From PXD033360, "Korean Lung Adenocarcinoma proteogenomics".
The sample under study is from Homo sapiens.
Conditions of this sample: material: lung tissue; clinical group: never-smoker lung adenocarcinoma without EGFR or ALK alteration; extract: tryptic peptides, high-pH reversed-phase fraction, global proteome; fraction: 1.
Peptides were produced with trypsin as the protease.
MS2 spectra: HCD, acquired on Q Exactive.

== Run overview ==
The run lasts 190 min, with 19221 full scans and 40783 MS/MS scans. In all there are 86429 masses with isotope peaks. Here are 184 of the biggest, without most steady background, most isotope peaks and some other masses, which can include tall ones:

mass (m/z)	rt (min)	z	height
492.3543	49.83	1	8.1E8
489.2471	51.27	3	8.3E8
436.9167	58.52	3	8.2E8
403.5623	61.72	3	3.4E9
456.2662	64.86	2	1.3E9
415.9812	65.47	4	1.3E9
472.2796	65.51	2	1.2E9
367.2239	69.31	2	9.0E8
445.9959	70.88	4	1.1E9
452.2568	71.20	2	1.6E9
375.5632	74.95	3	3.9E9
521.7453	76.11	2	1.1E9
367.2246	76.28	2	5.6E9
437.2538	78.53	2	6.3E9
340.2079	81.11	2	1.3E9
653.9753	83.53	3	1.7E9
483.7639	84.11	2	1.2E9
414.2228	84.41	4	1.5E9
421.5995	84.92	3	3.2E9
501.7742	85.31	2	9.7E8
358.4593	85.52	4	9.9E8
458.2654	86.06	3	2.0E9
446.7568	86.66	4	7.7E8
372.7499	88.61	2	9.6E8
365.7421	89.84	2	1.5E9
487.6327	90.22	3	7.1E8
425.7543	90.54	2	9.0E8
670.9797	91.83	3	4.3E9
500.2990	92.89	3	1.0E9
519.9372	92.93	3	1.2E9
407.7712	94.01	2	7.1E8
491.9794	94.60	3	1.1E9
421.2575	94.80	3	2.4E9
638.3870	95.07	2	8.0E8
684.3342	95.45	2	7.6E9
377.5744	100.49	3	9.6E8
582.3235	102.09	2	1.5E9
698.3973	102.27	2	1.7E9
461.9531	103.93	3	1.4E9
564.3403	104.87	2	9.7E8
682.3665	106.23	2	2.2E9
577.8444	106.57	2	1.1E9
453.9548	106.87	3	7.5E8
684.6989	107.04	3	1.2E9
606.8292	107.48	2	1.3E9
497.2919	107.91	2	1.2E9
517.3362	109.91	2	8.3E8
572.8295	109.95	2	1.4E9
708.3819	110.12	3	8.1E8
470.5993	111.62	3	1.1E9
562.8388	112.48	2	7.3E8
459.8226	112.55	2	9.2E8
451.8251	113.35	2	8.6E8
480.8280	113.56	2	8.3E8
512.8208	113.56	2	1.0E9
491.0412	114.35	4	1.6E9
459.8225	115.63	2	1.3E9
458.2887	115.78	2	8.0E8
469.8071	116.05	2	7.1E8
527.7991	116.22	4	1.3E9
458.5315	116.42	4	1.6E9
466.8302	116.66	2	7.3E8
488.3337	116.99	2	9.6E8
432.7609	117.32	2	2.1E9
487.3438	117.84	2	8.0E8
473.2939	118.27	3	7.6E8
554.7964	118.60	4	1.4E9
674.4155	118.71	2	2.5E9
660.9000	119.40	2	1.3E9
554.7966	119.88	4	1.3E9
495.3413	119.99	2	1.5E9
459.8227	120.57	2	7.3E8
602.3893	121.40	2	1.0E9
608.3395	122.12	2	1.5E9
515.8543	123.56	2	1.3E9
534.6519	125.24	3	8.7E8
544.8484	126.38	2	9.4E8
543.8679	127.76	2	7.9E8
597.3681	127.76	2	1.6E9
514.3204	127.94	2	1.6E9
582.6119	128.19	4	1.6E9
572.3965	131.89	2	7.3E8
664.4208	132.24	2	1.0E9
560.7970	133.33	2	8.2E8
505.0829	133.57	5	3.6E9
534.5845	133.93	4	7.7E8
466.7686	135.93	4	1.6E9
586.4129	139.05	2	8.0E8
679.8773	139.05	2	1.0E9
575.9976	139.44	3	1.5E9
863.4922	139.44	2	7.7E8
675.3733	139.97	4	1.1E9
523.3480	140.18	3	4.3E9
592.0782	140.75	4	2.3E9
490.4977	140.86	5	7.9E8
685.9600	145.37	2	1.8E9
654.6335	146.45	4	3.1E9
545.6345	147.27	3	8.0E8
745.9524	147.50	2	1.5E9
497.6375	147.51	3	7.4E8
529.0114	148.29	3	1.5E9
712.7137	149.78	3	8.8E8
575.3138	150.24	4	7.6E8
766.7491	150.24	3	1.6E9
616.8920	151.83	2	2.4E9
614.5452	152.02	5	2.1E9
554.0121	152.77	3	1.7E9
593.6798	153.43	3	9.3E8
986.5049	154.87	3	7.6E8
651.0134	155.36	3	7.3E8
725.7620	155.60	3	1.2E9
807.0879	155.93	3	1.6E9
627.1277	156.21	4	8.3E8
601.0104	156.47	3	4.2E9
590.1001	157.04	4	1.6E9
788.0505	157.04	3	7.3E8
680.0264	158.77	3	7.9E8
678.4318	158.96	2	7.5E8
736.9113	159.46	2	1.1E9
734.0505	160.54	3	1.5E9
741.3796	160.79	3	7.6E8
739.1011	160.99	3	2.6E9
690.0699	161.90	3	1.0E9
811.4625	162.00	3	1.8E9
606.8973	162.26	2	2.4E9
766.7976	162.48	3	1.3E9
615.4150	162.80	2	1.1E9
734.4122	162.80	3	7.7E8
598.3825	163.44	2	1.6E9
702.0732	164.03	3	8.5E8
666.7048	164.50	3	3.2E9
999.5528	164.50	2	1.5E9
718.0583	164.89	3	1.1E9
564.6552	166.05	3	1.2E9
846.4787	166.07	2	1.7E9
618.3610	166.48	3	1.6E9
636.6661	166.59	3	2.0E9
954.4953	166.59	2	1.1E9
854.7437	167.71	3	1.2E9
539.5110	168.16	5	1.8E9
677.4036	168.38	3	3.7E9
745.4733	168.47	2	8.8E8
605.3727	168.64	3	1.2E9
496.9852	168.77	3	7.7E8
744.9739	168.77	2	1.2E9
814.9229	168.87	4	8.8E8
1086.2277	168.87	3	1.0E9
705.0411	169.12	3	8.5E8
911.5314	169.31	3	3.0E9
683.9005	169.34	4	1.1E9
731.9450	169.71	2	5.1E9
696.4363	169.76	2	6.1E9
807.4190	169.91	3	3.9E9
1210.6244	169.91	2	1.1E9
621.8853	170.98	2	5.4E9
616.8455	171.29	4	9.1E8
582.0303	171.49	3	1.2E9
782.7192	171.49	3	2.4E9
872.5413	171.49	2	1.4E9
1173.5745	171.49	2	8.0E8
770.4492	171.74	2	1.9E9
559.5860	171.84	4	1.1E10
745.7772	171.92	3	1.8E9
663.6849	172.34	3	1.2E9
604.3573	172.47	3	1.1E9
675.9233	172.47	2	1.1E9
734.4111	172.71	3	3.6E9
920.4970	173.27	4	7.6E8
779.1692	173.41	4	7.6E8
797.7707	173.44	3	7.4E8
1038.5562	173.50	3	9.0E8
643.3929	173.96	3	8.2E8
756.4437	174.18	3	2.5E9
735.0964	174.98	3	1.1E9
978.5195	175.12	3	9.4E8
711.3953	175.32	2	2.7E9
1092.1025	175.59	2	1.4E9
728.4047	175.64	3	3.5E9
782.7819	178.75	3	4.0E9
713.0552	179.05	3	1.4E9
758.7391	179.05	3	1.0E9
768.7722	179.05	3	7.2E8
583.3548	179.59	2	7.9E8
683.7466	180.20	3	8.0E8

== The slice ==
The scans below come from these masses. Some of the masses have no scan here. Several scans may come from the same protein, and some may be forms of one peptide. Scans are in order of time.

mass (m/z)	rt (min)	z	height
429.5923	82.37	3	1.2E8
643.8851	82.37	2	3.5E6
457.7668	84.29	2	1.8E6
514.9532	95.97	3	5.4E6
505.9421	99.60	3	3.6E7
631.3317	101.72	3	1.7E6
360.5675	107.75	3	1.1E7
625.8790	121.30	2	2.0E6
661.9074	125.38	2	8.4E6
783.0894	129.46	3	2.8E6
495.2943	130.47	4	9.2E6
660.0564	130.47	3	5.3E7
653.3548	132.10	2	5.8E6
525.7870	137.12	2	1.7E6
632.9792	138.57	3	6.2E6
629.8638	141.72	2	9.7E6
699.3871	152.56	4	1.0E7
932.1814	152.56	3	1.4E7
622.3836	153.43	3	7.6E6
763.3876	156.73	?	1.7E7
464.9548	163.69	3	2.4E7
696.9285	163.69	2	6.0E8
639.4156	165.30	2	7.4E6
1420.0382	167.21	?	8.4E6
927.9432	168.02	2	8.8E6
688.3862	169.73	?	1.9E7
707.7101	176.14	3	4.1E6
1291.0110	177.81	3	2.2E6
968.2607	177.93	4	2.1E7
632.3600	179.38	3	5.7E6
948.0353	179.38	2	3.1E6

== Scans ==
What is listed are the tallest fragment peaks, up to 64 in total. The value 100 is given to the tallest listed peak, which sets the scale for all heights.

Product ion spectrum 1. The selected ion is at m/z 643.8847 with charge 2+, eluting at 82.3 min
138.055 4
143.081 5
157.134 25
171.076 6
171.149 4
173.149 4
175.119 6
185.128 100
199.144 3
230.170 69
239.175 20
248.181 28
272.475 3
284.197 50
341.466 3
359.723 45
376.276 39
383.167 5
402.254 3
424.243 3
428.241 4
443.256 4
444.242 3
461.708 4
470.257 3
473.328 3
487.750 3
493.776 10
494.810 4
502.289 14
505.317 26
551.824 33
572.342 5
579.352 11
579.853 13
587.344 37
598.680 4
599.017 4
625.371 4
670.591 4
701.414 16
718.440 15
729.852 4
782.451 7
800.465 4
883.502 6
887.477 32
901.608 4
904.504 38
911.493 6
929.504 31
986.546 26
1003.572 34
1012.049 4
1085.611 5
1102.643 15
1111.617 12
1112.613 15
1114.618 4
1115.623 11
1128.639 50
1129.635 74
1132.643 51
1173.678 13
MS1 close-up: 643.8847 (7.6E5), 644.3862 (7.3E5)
Proposed peptide: IAVVGEGREK[TMT6plex] - almost certain
Protein: WD repeat-containing protein 1 (WDR1, O75083)
Annotated peaks:
376.276 → y1
505.317 → y2
718.440 → y4
424.243 → y5^2
904.504 → y6
1003.572 → y7
502.289 → y7^2
1102.643 → y8
551.824 → y8^2
1173.678 → y9
587.344 → y9^2
185.128 → b2
284.197 → b3
782.451 → b8
911.493 → b9
701.414 → y4-17
887.477 → y6-17
444.242 → y6-17^2
986.546 → y7-17
493.776 → y7-17^2
1085.611 → y8-17
157.134 → a2
883.502 → a9
171.149 → internal VV-28
199.144 → internal VV
230.170 → whole tag

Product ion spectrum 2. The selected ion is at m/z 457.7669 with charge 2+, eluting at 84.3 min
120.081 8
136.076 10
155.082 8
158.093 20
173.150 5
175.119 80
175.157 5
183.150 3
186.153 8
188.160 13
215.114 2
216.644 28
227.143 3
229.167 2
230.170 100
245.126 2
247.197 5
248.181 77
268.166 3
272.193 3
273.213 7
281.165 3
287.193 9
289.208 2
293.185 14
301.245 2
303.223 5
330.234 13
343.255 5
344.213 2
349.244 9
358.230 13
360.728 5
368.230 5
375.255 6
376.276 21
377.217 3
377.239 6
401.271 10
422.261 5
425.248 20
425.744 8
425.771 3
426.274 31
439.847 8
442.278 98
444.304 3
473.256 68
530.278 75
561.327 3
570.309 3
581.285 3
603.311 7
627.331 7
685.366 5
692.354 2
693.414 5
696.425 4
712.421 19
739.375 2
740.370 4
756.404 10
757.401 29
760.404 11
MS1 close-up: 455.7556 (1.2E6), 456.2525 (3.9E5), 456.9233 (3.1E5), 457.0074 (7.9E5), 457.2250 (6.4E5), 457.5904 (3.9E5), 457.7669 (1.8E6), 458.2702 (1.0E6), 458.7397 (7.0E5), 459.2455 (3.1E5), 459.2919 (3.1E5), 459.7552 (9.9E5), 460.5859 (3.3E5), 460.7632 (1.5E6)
Proposed peptide: [TMT6plex]-GADGPLR - almost certain
Protein: Choline dehydrogenase, mitochondrial (CHDH, Q8NE62)
Annotated peaks:
175.119 → y1
442.278 → y4
287.193 → b1
358.230 → b2
473.256 → b3
530.278 → b4
627.331 → b5
158.093 → y1-17
368.230 → y3-17
425.248 → y4-17
330.234 → a2
155.082 → internal GP
268.166 → internal GPL
230.170 → whole tag

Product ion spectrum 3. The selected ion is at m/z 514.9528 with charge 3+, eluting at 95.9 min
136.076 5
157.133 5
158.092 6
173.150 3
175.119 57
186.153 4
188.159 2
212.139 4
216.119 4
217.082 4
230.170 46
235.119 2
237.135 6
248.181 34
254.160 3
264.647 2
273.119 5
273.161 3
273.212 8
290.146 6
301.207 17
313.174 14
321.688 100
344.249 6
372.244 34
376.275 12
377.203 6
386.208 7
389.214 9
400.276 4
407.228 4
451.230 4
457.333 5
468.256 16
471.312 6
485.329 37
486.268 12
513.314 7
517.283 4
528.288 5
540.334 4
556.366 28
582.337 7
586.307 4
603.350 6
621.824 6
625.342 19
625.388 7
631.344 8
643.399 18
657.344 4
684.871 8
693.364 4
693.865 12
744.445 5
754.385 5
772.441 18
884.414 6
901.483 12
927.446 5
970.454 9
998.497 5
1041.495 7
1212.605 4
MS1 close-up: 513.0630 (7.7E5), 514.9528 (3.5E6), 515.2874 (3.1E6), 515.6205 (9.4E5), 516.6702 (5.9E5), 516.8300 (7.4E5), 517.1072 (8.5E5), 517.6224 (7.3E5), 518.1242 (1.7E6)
Proposed peptide: [TMT6plex]-AALASEEPRVDR - almost certain
Protein: Nesprin-3 (SYNE3, Q6ZMZ3)
Annotated peaks:
175.119 → y1
290.146 → y2
389.214 → y3
273.161 → y4^2
321.688 → y5^2
386.208 → y6^2
586.307 → y10^2
621.824 → y11^2
301.207 → b1
372.244 → b2
485.329 → b3
556.366 → b4
643.399 → b5
772.441 → b6
901.483 → b7
684.871 → b11^2
158.092 → y1-17
273.119 → y2-17
528.288 → y4-17
264.647 → y4-17^2
625.342 → y5-17
313.174 → y5-17^2
754.385 → y6-17
377.203 → y6-18^2
970.454 → y8-17
1041.495 → y9-17
625.388 → b5-18
273.212 → a1
344.249 → a2
457.333 → a3
744.445 → a6
217.082 → internal SE
254.160 → internal PR
468.256 → internal PRVD
230.170 → whole tag

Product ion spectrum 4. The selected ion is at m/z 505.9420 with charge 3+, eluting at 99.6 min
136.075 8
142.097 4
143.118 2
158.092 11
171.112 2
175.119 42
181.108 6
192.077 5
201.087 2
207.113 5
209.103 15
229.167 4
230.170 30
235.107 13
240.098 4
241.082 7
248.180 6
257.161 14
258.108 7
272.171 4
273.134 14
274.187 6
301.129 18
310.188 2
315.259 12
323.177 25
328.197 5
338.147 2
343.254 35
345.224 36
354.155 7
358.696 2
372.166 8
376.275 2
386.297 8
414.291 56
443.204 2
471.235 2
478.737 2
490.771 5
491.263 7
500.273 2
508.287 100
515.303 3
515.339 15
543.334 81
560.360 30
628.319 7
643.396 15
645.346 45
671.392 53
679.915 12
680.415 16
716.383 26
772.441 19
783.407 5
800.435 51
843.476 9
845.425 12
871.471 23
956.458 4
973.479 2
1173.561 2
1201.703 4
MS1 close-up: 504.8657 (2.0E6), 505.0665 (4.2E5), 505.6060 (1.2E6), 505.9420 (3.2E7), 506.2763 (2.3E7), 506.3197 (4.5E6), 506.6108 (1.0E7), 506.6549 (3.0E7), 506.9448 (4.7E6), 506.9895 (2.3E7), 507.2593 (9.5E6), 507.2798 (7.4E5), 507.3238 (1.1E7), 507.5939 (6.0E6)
Proposed peptide: [TMT6plex]-LAEQEAHYAVR - almost certain
Protein: GTPase IMAP family member 4 (GIMAP4, Q9NUV9)
Annotated peaks:
175.119 → y1
274.187 → y2
345.224 → y3
508.287 → y4
645.346 → y5
323.177 → y5^2
716.383 → y6
358.696 → y6^2
845.425 → y7
973.479 → y8
1173.561 → y10
343.254 → b1
414.291 → b2
543.334 → b3
671.392 → b4
800.435 → b5
871.471 → b6
158.092 → y1-17
257.161 → y2-17
328.197 → y3-17
491.263 → y4-17
628.319 → y5-17
956.458 → y8-17
478.737 → y8-17^2
783.407 → b5-17
315.259 → a1
386.297 → a2
515.339 → a3
643.396 → a4
772.441 → a5
843.476 → a6
143.118 → internal AV-28
171.112 → internal AV
181.108 → internal AH-28
201.087 → internal AE
207.113 → internal YA-28
209.103 → internal AH
235.107 → internal YA
240.098 → internal EQ-18
258.108 → internal EQ
273.134 → internal HY-28
301.129 → internal HY
338.147 → internal EAH
372.166 → internal AHY
443.204 → internal AHYA
471.235 → internal HYAV
136.075 → Y immonium
230.170 → whole tag

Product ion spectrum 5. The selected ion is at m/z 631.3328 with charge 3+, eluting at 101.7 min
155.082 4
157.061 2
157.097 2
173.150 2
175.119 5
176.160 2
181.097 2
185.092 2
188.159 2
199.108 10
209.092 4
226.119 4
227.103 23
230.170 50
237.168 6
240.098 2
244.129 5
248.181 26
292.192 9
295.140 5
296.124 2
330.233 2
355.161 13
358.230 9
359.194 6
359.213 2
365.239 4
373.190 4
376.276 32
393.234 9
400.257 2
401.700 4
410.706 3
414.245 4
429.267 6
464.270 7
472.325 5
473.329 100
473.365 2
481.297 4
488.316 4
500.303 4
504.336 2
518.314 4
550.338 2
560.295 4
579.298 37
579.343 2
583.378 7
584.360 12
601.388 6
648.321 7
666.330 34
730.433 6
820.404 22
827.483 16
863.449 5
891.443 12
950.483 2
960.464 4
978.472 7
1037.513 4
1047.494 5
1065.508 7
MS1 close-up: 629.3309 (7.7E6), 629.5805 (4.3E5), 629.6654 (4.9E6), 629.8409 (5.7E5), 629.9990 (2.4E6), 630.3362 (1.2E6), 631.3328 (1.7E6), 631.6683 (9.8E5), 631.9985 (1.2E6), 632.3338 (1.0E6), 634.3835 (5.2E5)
Proposed peptide: [TMT6plex]-YADSPGASSPEQPK[TMT6plex] - almost certain
Protein: ETS-related transcription factor Elf-1 (ELF1, P32519)
Annotated peaks:
376.276 → y1
473.329 → y2
237.168 → y2^2
601.388 → y3
730.433 → y4
827.483 → y5
414.245 → y5^2
393.234 → b1
464.270 → b2
579.298 → b3
666.330 → b4
820.404 → b6
891.443 → b7
978.472 → b8
1065.508 → b9
583.378 → y3-18
584.360 → y3-17
648.321 → b4-18
960.464 → b8-18
1047.494 → b9-18
365.239 → a1
863.449 → a7
950.483 → a8
1037.513 → a9
155.082 → internal PG
157.097 → internal SP-28
185.092 → internal SP
199.108 → internal PE-28
209.092 → internal PE-18
226.119 → internal QP
227.103 → internal PE
355.161 → internal PEQ
230.170 → whole tag

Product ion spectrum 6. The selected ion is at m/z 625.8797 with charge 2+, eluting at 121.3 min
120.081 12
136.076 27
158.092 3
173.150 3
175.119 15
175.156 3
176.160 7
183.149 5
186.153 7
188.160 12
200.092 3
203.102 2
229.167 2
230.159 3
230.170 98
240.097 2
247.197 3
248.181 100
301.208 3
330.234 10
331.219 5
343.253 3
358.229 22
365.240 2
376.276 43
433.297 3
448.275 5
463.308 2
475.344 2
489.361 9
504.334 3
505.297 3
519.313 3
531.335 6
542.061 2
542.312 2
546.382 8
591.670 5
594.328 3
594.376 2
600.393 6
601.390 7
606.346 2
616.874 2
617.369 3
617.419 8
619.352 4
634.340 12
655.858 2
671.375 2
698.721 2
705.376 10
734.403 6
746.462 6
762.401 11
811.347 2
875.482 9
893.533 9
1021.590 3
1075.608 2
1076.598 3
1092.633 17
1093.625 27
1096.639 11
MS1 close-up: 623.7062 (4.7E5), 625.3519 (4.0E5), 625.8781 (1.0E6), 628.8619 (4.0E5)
Proposed peptide: [TMT6plex]-QFEAAVK[TMT6plex] - almost certain
Protein: ADAMTS-like protein 3 (ADAMTSL3, P82987)
Annotated peaks:
376.276 → y1
475.344 → y2
546.382 → y3
617.419 → y4
746.462 → y5
893.533 → y6
358.229 → b1
505.297 → b2
634.340 → b3
705.376 → b4
875.482 → b6
600.393 → y4-17
330.234 → a1
606.346 → a3
616.874 → parent-18^2
617.369 → parent-17^2
120.081 → F immonium
230.170 → whole tag

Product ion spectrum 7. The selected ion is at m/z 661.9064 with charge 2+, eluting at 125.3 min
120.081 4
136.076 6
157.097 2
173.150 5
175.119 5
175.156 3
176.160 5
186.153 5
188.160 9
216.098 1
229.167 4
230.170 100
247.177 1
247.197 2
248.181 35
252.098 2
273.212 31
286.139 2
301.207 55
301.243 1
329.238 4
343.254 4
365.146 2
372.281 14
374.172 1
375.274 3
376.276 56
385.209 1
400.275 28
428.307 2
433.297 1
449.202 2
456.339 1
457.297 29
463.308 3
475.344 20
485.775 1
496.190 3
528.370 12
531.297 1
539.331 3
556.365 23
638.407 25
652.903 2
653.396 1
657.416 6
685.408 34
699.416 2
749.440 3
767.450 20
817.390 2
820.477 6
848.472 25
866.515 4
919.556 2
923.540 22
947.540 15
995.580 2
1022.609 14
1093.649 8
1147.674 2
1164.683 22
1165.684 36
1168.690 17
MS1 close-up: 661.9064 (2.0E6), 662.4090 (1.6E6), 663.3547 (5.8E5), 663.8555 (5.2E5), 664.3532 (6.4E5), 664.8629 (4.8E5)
Proposed peptide: [TMT6plex]-AVGVEYVK[TMT6plex] - almost certain
Protein: Choline dehydrogenase, mitochondrial (CHDH, Q8NE62)
Annotated peaks:
376.276 → y1
475.344 → y2
638.407 → y3
767.450 → y4
866.515 → y5
923.540 → y6
1022.609 → y7
301.207 → b1
400.275 → b2
457.297 → b3
556.365 → b4
685.408 → b5
848.472 → b6
947.540 → b7
749.440 → y4-18
273.212 → a1
372.281 → a2
528.370 → a4
657.416 → a5
820.477 → a6
652.903 → parent-18^2
653.396 → parent-17^2
157.097 → internal VG
286.139 → internal GVE
385.209 → internal VGVE
449.202 → internal GVEY
136.076 → Y immonium
230.170 → whole tag

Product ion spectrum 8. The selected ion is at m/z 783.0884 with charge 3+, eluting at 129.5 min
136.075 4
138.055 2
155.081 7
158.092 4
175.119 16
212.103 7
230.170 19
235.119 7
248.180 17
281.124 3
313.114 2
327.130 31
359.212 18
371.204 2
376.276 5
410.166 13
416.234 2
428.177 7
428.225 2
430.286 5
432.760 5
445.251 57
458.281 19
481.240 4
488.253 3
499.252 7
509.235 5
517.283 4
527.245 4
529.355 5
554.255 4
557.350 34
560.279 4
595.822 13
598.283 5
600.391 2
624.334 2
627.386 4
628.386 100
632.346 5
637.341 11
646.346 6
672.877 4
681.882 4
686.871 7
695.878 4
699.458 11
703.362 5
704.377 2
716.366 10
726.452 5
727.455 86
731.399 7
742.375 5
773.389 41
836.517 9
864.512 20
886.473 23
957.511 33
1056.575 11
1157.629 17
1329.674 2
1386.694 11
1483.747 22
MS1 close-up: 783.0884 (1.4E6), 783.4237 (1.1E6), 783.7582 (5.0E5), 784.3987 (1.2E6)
Proposed peptide: [TMT6plex]-EVVAVHPGGDTVAIGGVDGNVR - almost certain
Protein: WD repeat-containing protein 1 (WDR1, O75083)
Annotated peaks:
175.119 → y1
445.251 → y4
560.279 → y5
716.366 → y7
773.389 → y8
886.473 → y9
957.511 → y10
1056.575 → y11
1157.629 → y12
1329.674 → y14
1386.694 → y15
1483.747 → y16
742.375 → y16^2
359.212 → b1
458.281 → b2
557.350 → b3
628.386 → b4
727.455 → b5
864.512 → b6
432.760 → b6^2
595.822 → b10^2
646.346 → b11^2
695.878 → b12^2
731.399 → b13^2
158.092 → y1-17
371.204 → y3-17
428.225 → y4-17
637.341 → b11-18^2
686.871 → b12-18^2
430.286 → a2
529.355 → a3
600.391 → a4
699.458 → a5
836.517 → a6
155.081 → internal PG
212.103 → internal PGG
235.119 → internal HP
327.130 → internal PGGD
428.177 → internal PGGDT
527.245 → internal PGGDTV
230.170 → whole tag

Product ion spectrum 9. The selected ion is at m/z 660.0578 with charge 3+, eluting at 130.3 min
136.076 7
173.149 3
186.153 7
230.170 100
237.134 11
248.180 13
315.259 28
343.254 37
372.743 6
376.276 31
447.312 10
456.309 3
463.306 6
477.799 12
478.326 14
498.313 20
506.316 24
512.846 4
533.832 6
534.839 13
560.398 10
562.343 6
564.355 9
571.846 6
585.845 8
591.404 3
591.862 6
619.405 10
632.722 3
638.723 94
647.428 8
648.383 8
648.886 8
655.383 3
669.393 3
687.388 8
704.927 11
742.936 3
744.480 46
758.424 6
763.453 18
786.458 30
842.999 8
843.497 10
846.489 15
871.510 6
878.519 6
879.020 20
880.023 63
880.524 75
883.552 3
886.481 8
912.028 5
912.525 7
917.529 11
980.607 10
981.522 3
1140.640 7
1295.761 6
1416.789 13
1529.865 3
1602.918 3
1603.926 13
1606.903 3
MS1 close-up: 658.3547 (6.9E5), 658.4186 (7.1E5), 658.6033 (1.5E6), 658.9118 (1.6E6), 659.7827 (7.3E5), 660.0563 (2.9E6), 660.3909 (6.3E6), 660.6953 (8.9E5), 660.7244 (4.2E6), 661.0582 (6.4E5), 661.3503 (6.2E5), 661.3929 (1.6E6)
Proposed peptide: [TMT6plex]-IYISGM[Oxidation]APRPSLAK[TMT6plex] - almost certain
Protein: Vitronectin (VTN, P04004)
Annotated peaks:
376.276 → y1
447.312 → y2
560.398 → y3
647.428 → y4
744.480 → y5
372.743 → y5^2
534.839 → y8^2
343.254 → b1
506.316 → b2
619.405 → b3
763.453 → b5
981.522 → b7
883.552 → y6-17
980.607 → y7-17
1295.761 → y11-64
846.489 → b6-64
917.529 → b7-64
315.259 → a1
478.326 → a2
591.404 → a3
638.723 → parent-64^3
136.076 → Y immonium
230.170 → whole tag

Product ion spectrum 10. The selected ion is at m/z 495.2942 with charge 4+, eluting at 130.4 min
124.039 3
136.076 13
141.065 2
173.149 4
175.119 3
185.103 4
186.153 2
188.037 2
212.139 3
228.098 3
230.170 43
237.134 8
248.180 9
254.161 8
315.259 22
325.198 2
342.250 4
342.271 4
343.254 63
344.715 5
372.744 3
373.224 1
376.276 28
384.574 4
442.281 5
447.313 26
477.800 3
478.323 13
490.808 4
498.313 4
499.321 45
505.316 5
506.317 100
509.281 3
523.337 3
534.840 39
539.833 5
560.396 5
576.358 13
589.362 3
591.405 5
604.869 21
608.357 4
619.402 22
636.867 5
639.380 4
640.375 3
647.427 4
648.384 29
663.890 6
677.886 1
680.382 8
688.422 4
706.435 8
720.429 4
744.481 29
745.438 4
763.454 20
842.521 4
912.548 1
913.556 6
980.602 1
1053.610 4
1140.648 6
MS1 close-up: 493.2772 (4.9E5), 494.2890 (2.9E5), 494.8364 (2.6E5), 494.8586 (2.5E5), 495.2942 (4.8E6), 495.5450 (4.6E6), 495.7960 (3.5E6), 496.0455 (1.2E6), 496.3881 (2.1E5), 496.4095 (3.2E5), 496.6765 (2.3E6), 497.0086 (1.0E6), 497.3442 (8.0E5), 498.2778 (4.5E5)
The same neutral mass as scan 9, in a different charge state and at about the same time. The peaks in common include scan 9's b5, y1, y2, y3, y4, y5, y5^2 and y8^2.
Proposed peptide: [TMT6plex]-IYISGM[Oxidation]APRPSLAK[TMT6plex] - almost certain
Protein: Vitronectin (VTN, P04004)
Annotated peaks:
376.276 → y1
447.313 → y2
560.396 → y3
647.427 → y4
744.481 → y5
372.744 → y5^2
499.321 → y7^2
534.840 → y8^2
608.357 → y9^2
636.867 → y10^2
680.382 → y11^2
343.254 → b1
506.317 → b2
619.402 → b3
706.435 → b4
763.454 → b5
442.281 → y6-17^2
980.602 → y7-17
490.808 → y7-17^2
576.358 → y9-64^2
604.869 → y10-64^2
648.384 → y11-64^2
688.422 → b4-18
745.438 → b5-18
315.259 → a1
478.323 → a2
591.405 → a3
254.161 → internal PR
325.198 → internal APR
136.076 → Y immonium
230.170 → whole tag

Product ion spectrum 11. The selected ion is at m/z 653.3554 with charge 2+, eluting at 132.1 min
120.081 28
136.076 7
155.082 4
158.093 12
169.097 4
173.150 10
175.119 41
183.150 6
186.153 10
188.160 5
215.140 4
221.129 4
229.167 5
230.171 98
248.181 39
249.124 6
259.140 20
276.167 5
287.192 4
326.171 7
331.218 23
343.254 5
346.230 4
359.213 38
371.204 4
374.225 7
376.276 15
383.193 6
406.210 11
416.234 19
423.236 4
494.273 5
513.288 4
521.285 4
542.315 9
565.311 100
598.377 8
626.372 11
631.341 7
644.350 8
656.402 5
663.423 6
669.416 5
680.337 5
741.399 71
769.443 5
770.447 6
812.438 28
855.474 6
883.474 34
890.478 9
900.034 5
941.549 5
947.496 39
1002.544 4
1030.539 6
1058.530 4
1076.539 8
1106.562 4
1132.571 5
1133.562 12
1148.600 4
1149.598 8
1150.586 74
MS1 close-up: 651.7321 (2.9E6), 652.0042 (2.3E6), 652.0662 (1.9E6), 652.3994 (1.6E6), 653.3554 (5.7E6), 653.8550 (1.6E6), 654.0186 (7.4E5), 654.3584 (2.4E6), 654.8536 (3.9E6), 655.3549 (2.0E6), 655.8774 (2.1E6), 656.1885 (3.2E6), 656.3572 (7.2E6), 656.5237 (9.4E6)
Proposed peptide: [TMT6plex]-EGPIDAAFTR - almost certain
Protein: Vitronectin (VTN, P04004)
Annotated peaks:
175.119 → y1
276.167 → y2
423.236 → y3
494.273 → y4
565.311 → y5
680.337 → y6
890.478 → y8
947.496 → y9
359.213 → b1
416.234 → b2
513.288 → b3
626.372 → b4
741.399 → b5
812.438 → b6
883.474 → b7
1030.539 → b8
158.093 → y1-17
259.140 → y2-17
406.210 → y3-17
331.218 → a1
598.377 → a4
855.474 → a7
1002.544 → a8
644.350 → parent-18^2
155.082 → internal GP
221.129 → internal FT-28
249.124 → internal FT
326.171 → internal PID
383.193 → internal GPID
120.081 → F immonium
230.171 → whole tag

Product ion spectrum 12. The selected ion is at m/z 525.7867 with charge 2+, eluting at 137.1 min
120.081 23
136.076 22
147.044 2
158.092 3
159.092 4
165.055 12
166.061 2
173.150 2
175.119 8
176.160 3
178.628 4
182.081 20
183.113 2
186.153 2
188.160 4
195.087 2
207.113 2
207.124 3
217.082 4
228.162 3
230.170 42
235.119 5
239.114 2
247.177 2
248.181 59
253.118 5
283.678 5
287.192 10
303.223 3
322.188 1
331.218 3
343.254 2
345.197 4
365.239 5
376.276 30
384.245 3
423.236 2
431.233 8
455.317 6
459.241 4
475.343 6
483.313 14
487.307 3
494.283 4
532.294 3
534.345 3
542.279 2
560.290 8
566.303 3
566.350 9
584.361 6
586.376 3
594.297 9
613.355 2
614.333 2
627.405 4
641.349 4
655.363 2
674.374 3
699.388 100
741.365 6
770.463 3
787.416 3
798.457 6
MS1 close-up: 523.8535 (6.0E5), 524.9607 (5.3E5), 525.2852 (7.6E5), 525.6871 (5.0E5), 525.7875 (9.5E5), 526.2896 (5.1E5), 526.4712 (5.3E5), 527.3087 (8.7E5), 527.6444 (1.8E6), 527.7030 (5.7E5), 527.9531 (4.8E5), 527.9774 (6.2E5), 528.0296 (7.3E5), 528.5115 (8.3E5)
Proposed peptide: [TMT6plex]-GPVTDVAY - almost certain
Protein: WD repeat-containing protein 1 (WDR1, O75083)
Annotated peaks:
182.081 → y1
253.118 → y2
287.192 → b1
384.245 → b2
483.313 → b3
584.361 → b4
699.388 → b5
798.457 → b6
566.350 → b4-18
455.317 → a3
770.463 → a6
136.076 → Y immonium
230.170 → whole tag

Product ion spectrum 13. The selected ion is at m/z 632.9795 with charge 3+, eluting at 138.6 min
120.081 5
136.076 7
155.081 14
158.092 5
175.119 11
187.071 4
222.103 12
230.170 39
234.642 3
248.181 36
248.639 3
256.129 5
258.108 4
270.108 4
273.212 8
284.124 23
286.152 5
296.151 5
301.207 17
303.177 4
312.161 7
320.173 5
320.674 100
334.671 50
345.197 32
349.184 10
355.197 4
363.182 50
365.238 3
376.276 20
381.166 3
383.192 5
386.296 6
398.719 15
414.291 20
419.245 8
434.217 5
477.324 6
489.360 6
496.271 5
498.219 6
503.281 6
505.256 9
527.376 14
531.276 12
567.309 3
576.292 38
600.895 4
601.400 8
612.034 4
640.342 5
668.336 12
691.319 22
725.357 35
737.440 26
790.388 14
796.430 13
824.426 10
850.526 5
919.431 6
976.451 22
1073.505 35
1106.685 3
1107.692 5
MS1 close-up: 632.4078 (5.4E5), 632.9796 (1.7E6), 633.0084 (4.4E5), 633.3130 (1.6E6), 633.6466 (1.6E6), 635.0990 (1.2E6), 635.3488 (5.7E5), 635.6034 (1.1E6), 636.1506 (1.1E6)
Proposed peptide: [TMT6plex]-DWHGVPGQ[Deamidated]VDAAMAGR - almost certain
Protein: Vitronectin (VTN, P04004)
Annotated peaks:
175.119 → y1
303.177 → y3
434.217 → y4
505.256 → y5
576.292 → y6
691.319 → y7
790.388 → y8
919.431 → y9
976.451 → y10
1073.505 → y11
345.197 → b1
531.276 → b2
668.336 → b3
334.671 → b3^2
725.357 → b4
363.182 → b4^2
824.426 → b5
158.092 → y1-17
286.152 → y3-17
503.281 → a2
640.342 → a3
796.430 → a5
155.081 → internal PG
187.071 → internal GQ[Deamidated]
258.108 → internal DAA
284.124 → internal PGQ[Deamidated]
381.166 → internal WHG
383.192 → internal VPGQ[Deamidated]
498.219 → internal PGQ[Deamidated]VD
230.170 → whole tag

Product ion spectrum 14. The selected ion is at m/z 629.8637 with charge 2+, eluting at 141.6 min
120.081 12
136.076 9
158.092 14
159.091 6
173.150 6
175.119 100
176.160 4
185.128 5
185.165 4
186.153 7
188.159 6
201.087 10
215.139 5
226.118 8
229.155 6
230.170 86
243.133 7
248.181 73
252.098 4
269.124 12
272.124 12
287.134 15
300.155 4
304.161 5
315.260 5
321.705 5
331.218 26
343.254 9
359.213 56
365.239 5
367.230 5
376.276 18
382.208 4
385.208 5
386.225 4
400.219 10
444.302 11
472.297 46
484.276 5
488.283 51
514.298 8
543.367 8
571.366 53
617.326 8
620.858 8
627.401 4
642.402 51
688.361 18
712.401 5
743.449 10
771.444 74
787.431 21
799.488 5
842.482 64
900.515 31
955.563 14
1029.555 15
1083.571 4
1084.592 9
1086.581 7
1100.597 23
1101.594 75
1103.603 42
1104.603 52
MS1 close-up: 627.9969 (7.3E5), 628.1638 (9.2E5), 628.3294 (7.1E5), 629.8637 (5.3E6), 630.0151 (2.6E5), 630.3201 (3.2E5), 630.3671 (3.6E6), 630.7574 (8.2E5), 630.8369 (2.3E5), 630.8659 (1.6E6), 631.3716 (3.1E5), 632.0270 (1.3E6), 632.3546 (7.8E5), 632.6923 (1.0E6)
Proposed peptide: [TMT6plex]-ELVAEALER - almost certain
Protein: Ras-interacting protein 1 (RASIP1, Q5U651)
Annotated peaks:
175.119 → y1
304.161 → y2
488.283 → y4
617.326 → y5
688.361 → y6
787.431 → y7
900.515 → y8
359.213 → b1
472.297 → b2
571.366 → b3
642.402 → b4
771.444 → b5
842.482 → b6
955.563 → b7
158.092 → y1-17
287.134 → y2-17
400.219 → y3-17
331.218 → a1
444.302 → a2
543.367 → a3
743.449 → a5
620.858 → parent-18^2
185.128 → internal AL
201.087 → internal AE
215.139 → internal LE-28
243.133 → internal LE
272.124 → internal AEA
300.155 → internal VAE
385.208 → internal AEAL
230.170 → whole tag

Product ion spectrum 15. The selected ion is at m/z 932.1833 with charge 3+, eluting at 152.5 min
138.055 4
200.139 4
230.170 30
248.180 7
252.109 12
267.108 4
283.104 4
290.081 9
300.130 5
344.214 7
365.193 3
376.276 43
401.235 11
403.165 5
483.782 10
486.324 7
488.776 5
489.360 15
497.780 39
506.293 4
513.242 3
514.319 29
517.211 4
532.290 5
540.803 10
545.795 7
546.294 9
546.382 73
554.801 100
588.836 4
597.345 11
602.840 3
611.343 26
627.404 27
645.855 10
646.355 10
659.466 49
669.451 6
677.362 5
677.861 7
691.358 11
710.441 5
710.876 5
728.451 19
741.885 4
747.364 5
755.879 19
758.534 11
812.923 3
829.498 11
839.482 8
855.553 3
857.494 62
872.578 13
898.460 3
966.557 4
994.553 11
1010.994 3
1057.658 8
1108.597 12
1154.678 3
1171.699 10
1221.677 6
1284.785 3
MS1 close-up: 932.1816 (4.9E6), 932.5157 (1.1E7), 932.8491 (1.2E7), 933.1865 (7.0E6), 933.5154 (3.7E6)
Proposed peptide: [TMT6plex]-NGLLTEHNIC[Carbamidomethyl]EINGQNVIGLK[TMT6plex] - almost certain
Protein: Syntenin-1 (SDCBP, O00560)
Annotated peaks:
376.276 → y1
489.360 → y2
546.382 → y3
659.466 → y4
758.534 → y5
872.578 → y6
1057.658 → y8
1171.699 → y9
1284.785 → y10
344.214 → b1
401.235 → b2
514.319 → b3
627.404 → b4
728.451 → b5
857.494 → b6
994.553 → b7
497.780 → b7^2
1108.597 → b8
554.801 → b8^2
1221.677 → b9
611.343 → b9^2
691.358 → b10^2
755.879 → b11^2
855.553 → y6-17
1154.678 → y9-17
710.441 → b5-18
839.482 → b6-18
488.776 → b7-18^2
545.795 → b8-18^2
747.364 → b11-17^2
486.324 → a3
829.498 → a6
966.557 → a7
252.109 → internal HN
267.108 → internal EH
290.081 → internal C[Carbamidomethyl]E
300.130 → internal NGQ
365.193 → internal HNI
403.165 → internal IC[Carbamidomethyl]E
517.211 → internal NIC[Carbamidomethyl]E
230.170 → whole tag
546.294 → b8-18^2 M+1

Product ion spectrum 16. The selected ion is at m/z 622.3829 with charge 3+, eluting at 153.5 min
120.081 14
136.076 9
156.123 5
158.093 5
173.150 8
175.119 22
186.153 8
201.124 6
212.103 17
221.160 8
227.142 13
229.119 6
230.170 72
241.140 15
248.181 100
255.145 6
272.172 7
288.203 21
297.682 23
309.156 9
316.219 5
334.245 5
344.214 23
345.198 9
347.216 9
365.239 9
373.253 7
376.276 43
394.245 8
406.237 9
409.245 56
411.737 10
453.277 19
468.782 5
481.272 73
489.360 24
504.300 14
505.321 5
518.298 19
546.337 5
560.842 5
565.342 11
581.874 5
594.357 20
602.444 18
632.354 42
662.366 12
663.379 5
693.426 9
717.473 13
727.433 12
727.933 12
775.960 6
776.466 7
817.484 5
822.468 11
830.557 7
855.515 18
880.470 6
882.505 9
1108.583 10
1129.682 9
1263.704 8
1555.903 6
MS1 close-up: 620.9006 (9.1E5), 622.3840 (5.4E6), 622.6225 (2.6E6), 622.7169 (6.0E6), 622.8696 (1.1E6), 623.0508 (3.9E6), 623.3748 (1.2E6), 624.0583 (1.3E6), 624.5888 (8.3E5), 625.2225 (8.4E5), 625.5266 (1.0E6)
Proposed peptide: [TMT6plex]-DK[TMT6plex]DFAIDIIK[TMT6plex] - almost certain
Protein: Inorganic pyrophosphatase (PPA1, Q15181)
Annotated peaks:
376.276 → y1
489.360 → y2
602.444 → y3
717.473 → y4
830.557 → y5
345.198 → b1
817.484 → b3
409.245 → b3^2
518.298 → b5^2
1263.704 → b7
632.354 → b7^2
120.081 → F immonium
230.170 → whole tag

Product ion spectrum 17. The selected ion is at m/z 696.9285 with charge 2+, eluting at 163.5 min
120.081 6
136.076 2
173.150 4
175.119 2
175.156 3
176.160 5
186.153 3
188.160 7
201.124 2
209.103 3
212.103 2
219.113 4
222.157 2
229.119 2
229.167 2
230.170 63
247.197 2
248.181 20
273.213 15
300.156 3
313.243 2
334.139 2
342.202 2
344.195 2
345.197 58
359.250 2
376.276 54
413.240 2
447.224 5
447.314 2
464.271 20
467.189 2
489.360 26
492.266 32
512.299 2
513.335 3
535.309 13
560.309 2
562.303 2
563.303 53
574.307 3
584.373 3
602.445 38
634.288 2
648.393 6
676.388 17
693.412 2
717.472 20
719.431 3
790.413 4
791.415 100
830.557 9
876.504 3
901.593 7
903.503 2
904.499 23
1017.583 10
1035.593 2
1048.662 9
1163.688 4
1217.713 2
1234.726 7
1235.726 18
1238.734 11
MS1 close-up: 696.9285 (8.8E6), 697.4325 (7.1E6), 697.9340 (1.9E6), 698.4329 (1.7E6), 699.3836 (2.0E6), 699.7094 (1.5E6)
Compared with scan 16, the neutral mass is about 472.28 Da lighter. Recurring here: scan 16's b1, y1, y2, y3, y4 and y5. Moved by the same mass: scan 16's b7 to 791.415 (b5 here).
Proposed peptide: [TMT6plex]-DFAIDIIK[TMT6plex] - almost certain
Protein: Inorganic pyrophosphatase (PPA1, Q15181)
Annotated peaks:
376.276 → y1
489.360 → y2
602.445 → y3
717.472 → y4
830.557 → y5
901.593 → y6
1048.662 → y7
345.197 → b1
492.266 → b2
563.303 → b3
676.388 → b4
791.415 → b5
904.499 → b6
1017.583 → b7
359.250 → y1-17
464.271 → a2
535.309 → a3
648.393 → a4
876.504 → a6
201.124 → internal ID-28
219.113 → internal FA
229.119 → internal ID
300.156 → internal AID
342.202 → internal IDI
413.240 → internal AIDI
447.224 → internal FAID
120.081 → F immonium
230.170 → whole tag

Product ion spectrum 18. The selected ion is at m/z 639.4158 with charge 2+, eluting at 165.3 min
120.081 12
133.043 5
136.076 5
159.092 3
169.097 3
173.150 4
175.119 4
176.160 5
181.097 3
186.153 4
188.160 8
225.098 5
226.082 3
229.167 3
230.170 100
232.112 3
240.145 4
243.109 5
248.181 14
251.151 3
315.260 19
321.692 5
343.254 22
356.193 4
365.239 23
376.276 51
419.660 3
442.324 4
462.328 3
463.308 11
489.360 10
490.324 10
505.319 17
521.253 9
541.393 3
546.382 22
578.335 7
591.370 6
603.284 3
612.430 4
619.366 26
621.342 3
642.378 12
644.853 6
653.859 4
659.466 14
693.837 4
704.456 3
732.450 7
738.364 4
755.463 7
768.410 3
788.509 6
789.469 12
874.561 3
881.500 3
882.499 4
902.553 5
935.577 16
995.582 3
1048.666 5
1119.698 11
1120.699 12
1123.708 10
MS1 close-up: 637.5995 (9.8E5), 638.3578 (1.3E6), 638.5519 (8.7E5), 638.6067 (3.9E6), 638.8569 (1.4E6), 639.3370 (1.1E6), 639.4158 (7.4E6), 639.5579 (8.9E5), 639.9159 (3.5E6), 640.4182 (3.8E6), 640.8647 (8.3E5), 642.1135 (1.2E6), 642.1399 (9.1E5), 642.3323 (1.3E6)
Proposed peptide: [TMT6plex]-IFELGLK[TMT6plex] - almost certain
Protein: Cleavage stimulation factor subunit 3 (CSTF3, Q12996)
Annotated peaks:
376.276 → y1
489.360 → y2
546.382 → y3
659.466 → y4
788.509 → y5
935.577 → y6
343.254 → b1
490.324 → b2
619.366 → b3
732.450 → b4
789.469 → b5
902.553 → b6
315.260 → a1
462.328 → a2
591.370 → a3
704.456 → a4
874.561 → a6
120.081 → F immonium
230.170 → whole tag

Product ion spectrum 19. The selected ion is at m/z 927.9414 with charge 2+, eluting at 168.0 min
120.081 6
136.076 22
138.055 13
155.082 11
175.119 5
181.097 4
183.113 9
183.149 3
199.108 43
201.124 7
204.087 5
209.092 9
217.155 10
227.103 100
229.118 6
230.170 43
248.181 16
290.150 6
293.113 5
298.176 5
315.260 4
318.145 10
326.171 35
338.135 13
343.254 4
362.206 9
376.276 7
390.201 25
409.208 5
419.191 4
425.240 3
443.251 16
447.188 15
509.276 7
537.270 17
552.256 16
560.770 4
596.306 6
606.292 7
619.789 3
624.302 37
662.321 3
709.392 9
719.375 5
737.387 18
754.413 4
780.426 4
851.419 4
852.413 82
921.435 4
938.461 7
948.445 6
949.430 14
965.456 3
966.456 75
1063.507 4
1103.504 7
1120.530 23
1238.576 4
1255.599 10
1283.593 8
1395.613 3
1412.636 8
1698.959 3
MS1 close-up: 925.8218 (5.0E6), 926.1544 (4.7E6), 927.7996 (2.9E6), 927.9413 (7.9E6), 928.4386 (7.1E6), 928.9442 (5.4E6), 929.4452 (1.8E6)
Proposed peptide: [TMT6plex]-C[Carbamidomethyl]FSIDNPGYEPEVV - almost certain
Protein: WD repeat-containing protein 1 (WDR1, O75083)
Annotated peaks:
217.155 → y2
443.251 → y4
390.201 → b1
537.270 → b2
624.302 → b3
737.387 → b4
852.413 → b5
966.456 → b6
1063.507 → b7
1120.530 → b8
1283.593 → b9
1412.636 → b10
425.240 → y4-18
606.292 → b3-18
719.375 → b4-18
948.445 → b6-18
949.430 → b6-17
1103.504 → b8-17
1395.613 → b10-17
362.206 → a1
509.276 → a2
596.306 → a3
709.392 → a4
938.461 → a6
1255.599 → a9
155.082 → internal PG
183.113 → internal SI-18
199.108 → internal EP-28
201.124 → internal SI
209.092 → internal EP-18
227.103 → internal EP
229.118 → internal ID
293.113 → internal YE
318.145 → internal PGY
326.171 → internal PEV
447.188 → internal PGYE
120.081 → F immonium
136.076 → Y immonium
230.170 → whole tag

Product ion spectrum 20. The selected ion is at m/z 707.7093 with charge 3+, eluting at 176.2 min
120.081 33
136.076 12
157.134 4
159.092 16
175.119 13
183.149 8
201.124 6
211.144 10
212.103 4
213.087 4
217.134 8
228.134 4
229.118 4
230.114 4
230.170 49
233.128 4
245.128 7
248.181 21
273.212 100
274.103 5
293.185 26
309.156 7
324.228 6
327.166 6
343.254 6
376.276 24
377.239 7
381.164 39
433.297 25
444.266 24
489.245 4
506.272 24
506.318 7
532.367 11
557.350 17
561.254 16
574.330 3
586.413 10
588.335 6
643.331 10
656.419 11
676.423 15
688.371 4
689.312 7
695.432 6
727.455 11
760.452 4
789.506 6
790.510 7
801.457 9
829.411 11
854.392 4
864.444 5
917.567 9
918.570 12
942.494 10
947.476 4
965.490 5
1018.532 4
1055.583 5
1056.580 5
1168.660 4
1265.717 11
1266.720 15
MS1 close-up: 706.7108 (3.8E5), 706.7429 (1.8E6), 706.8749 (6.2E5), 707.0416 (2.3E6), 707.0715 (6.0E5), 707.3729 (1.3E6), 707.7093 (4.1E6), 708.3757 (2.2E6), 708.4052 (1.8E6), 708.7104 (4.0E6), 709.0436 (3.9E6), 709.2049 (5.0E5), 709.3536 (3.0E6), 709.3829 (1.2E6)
Proposed peptide: [TMT6plex]-FPNFETIC[Carbamidomethyl]WYVGK[TMT6plex] picked at isotope +2 - almost certain
Protein: Histone lysine demethylase PHF8 (PHF8, Q9UPP1)
Annotated peaks:
376.276 → y1
433.297 → y2
532.367 → y3
695.432 → y4
377.239 → b1
588.335 → b3
864.444 → b5
965.490 → b6
947.476 → b6-18
120.081 → F immonium
136.076 → Y immonium
159.092 → W immonium
230.170 → whole tag

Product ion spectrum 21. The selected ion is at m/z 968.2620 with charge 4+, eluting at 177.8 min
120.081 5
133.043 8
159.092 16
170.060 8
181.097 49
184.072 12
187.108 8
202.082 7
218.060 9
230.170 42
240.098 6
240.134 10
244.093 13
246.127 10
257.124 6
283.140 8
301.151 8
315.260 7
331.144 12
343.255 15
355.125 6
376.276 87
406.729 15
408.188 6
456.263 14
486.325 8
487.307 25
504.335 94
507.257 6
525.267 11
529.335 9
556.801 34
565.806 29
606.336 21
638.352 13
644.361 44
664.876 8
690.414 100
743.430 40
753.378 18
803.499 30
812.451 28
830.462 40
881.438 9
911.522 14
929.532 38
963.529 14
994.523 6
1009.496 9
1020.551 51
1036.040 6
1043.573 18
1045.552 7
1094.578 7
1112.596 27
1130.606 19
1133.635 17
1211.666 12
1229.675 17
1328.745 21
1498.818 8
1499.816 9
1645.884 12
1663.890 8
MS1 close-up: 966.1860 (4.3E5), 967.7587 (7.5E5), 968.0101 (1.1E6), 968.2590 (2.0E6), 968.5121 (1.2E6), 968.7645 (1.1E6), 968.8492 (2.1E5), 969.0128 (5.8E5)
Proposed peptide: [TMT6plex]-IWDVSVNSVVSTFPM[Oxidation]GSTVLDQQLGC[Carbamidomethyl]LWQK[TMT6plex] picked at isotope +1 - more likely than not / [TMT6plex]-IWDVSVNSVVSTFP[Oxidation]MGSTVLDQQLGC[Carbamidomethyl]LWQK[TMT6plex] picked at isotope +1 - less likely
The site of the modification is ambiguous.
Protein: WD repeat-containing protein 1 (WDR1, O75083)
Annotated peaks (top candidate):
376.276 → y1
504.335 → y2
690.414 → y3
803.499 → y4
963.529 → y5
1020.551 → y6
1133.635 → y7
343.255 → b1
529.335 → b2
644.361 → b3
743.430 → b4
830.462 → b5
929.532 → b6
1043.573 → b7
1130.606 → b8
1229.675 → b9
1328.745 → b10
1663.890 → b13
486.325 → y2-18
487.307 → y2-17
812.451 → b5-18
911.522 → b6-18
1112.596 → b8-18
1211.666 → b9-18
1498.818 → b12-18
1645.884 → b13-18
315.260 → a1
184.072 → internal NS-18
187.108 → internal VS
202.082 → internal NS
218.060 → internal GC[Carbamidomethyl]
244.093 → internal DQ
257.124 → internal QQ
283.140 → internal SVN-18
301.151 → internal SVN
331.144 → internal LGC[Carbamidomethyl]
120.081 → F immonium
133.043 → C(cam) immonium
159.092 → W immonium
230.170 → whole tag
1499.816 → b12-18 M+1

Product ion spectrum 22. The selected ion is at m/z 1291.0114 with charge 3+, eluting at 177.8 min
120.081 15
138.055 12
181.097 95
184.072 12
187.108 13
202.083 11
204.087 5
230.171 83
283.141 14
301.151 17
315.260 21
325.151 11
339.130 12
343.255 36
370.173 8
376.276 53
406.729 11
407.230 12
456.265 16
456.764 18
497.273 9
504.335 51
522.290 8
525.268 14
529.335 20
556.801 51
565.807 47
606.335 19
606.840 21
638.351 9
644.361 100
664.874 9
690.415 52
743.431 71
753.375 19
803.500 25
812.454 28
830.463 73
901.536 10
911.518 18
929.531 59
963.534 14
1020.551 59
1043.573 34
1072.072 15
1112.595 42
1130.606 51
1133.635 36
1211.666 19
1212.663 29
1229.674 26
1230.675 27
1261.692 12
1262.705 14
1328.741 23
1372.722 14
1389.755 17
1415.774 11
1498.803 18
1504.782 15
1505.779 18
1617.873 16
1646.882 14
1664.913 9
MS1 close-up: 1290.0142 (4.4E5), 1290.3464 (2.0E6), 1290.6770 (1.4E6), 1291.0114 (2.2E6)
Proposed peptide: [TMT6plex]-IWDVSVNSVVSTFPM[Oxidation]GSTVLDQQLGC[Carbamidomethyl]LWQK[TMT6plex] picked at isotope +2 - more likely than not / [TMT6plex]-IWDVSVNSVVSTFP[Oxidation]MGSTVLDQQLGC[Carbamidomethyl]LWQK[TMT6plex] picked at isotope +2 - less likely
The site of the modification is ambiguous.
Protein: WD repeat-containing protein 1 (WDR1, O75083)
Annotated peaks (top candidate):
376.276 → y1
504.335 → y2
690.415 → y3
803.500 → y4
963.534 → y5
1020.551 → y6
1133.635 → y7
1261.692 → y8
1389.755 → y9
1504.782 → y10
1617.873 → y11
343.255 → b1
529.335 → b2
644.361 → b3
743.431 → b4
830.463 → b5
929.531 → b6
1043.573 → b7
1130.606 → b8
1229.674 → b9
1328.741 → b10
1415.774 → b11
1372.722 → y9-17
812.454 → b5-18
911.518 → b6-18
1112.595 → b8-18
1211.666 → b9-18
1498.803 → b12-18
315.260 → a1
901.536 → a6
184.072 → internal NS-18
187.108 → internal VS
202.083 → internal NS
283.141 → internal SVN-18
301.151 → internal SVN
120.081 → F immonium
230.171 → whole tag
1212.663 → b9-18 M+1
1230.675 → b9 M+1
1262.705 → y8 M+1
1505.779 → y10 M+1

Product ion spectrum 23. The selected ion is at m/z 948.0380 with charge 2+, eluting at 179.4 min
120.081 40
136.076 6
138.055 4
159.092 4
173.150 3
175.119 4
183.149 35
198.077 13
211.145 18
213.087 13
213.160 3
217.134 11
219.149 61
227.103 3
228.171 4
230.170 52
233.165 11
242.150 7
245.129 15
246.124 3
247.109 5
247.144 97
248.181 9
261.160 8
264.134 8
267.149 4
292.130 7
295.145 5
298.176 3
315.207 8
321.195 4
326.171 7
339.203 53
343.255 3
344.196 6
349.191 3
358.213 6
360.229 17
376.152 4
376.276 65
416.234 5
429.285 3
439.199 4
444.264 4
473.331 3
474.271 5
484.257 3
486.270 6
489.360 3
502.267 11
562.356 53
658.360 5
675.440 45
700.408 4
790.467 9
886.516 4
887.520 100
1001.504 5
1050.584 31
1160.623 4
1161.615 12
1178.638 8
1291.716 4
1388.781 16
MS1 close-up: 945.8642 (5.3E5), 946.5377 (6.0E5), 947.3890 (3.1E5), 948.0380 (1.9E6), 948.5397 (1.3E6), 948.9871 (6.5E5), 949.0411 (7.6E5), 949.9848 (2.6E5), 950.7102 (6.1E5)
Proposed peptide: FVIFPIQYPDIWK[TMT6plex] - almost certain
Protein: Ribonucleoside-diphosphate reductase subunit M2 B (RRM2B, Q7LG56)
Annotated peaks:
376.276 → y1
562.356 → y2
675.440 → y3
790.467 → y4
887.520 → y5
1050.584 → y6
1178.638 → y7
1291.716 → y8
1388.781 → y9
247.144 → b2
360.229 → b3
1160.623 → y7-18
1161.615 → y7-17
219.149 → a2
183.149 → internal PI-28
211.145 → internal PI
213.087 → internal PD
213.160 → internal VI
217.134 → internal FP-28
233.165 → internal IF-28
242.150 → internal IQ
245.129 → internal FP
261.160 → internal IF
264.134 → internal QY-28
292.130 → internal QY
326.171 → internal PDI
339.203 → internal PIQ
358.213 → internal IFP
376.152 → internal YPD
486.270 → internal FPIQ
502.267 → internal PIQY
120.081 → F immonium
136.076 → Y immonium
159.092 → W immonium
230.170 → whole tag

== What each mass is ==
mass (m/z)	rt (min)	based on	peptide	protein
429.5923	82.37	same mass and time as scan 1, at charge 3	IAVVGEGREK[TMT6plex]	WDR1
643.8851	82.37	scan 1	IAVVGEGREK[TMT6plex]	WDR1
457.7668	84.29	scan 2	[TMT6plex]-GADGPLR	CHDH
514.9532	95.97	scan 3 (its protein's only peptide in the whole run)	[TMT6plex]-AALASEEPRVDR	SYNE3 (rests on one peptide)
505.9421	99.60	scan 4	[TMT6plex]-LAEQEAHYAVR	GIMAP4
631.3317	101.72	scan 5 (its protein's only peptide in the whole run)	[TMT6plex]-YADSPGASSPEQPK[TMT6plex]	ELF1 (rests on one peptide)
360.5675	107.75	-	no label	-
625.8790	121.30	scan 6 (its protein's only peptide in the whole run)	[TMT6plex]-QFEAAVK[TMT6plex]	ADAMTSL3 (rests on one peptide)
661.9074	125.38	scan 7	[TMT6plex]-AVGVEYVK[TMT6plex]	CHDH
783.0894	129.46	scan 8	[TMT6plex]-EVVAVHPGGDTVAIGGVDGNVR	WDR1
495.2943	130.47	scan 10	[TMT6plex]-IYISGM[Oxidation]APRPSLAK[TMT6plex]	VTN
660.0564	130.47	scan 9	[TMT6plex]-IYISGM[Oxidation]APRPSLAK[TMT6plex]	VTN
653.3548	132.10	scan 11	[TMT6plex]-EGPIDAAFTR	VTN
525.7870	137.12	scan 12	[TMT6plex]-GPVTDVAY	WDR1
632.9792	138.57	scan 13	[TMT6plex]-DWHGVPGQ[Deamidated]VDAAMAGR	VTN
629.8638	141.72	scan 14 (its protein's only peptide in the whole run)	[TMT6plex]-ELVAEALER	RASIP1 (rests on one peptide)
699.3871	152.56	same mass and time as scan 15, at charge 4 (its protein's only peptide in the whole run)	[TMT6plex]-NGLLTEHNIC[Carbamidomethyl]EINGQNVIGLK[TMT6plex]	SDCBP (rests on one peptide)
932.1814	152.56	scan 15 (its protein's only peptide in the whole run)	[TMT6plex]-NGLLTEHNIC[Carbamidomethyl]EINGQNVIGLK[TMT6plex]	SDCBP (rests on one peptide)
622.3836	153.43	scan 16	[TMT6plex]-DK[TMT6plex]DFAIDIIK[TMT6plex]	PPA1
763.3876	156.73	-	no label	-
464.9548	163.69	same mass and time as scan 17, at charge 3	[TMT6plex]-DFAIDIIK[TMT6plex]	PPA1
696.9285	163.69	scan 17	[TMT6plex]-DFAIDIIK[TMT6plex]	PPA1
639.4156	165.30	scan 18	[TMT6plex]-IFELGLK[TMT6plex]	CSTF3
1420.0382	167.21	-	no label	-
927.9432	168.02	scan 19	[TMT6plex]-C[Carbamidomethyl]FSIDNPGYEPEVV	WDR1
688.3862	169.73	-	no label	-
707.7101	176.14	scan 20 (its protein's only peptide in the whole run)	[TMT6plex]-FPNFETIC[Carbamidomethyl]WYVGK[TMT6plex] picked at isotope +2	PHF8 (rests on one peptide)
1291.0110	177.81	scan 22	[TMT6plex]-IWDVSVNSVVSTFPM[Oxidation]GSTVLDQQLGC[Carbamidomethyl]LWQK[TMT6plex] picked at isotope +2 (site uncertain)	WDR1
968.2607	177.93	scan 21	[TMT6plex]-IWDVSVNSVVSTFPM[Oxidation]GSTVLDQQLGC[Carbamidomethyl]LWQK[TMT6plex] picked at isotope +1 (site uncertain)	WDR1
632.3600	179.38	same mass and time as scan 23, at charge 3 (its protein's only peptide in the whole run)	FVIFPIQYPDIWK[TMT6plex]	RRM2B (rests on one peptide)
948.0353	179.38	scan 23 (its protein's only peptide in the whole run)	FVIFPIQYPDIWK[TMT6plex]	RRM2B (rests on one peptide)

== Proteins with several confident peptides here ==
- Scans 1, 8, 12, 19, 21 and 22: 5 peptides of WD repeat-containing protein 1 (WDR1, O75083). These scans cover residues 117-126, 260-289, 438-470 and 490-497 of its 606 residues.
- Scans 2 and 7: 2 peptides of Choline dehydrogenase, mitochondrial (CHDH, Q8NE62). These scans cover residues 182-188 and 272-279 of its 594 residues.
- Scans 9, 10, 11 and 13: 3 peptides of Vitronectin (VTN, P04004). These scans cover residues 203-212 and 338-367 of its 478 residues.
- Scans 16 and 17: 2 peptides of Inorganic pyrophosphatase (PPA1, Q15181). These scans cover residues 212-221 of its 289 residues.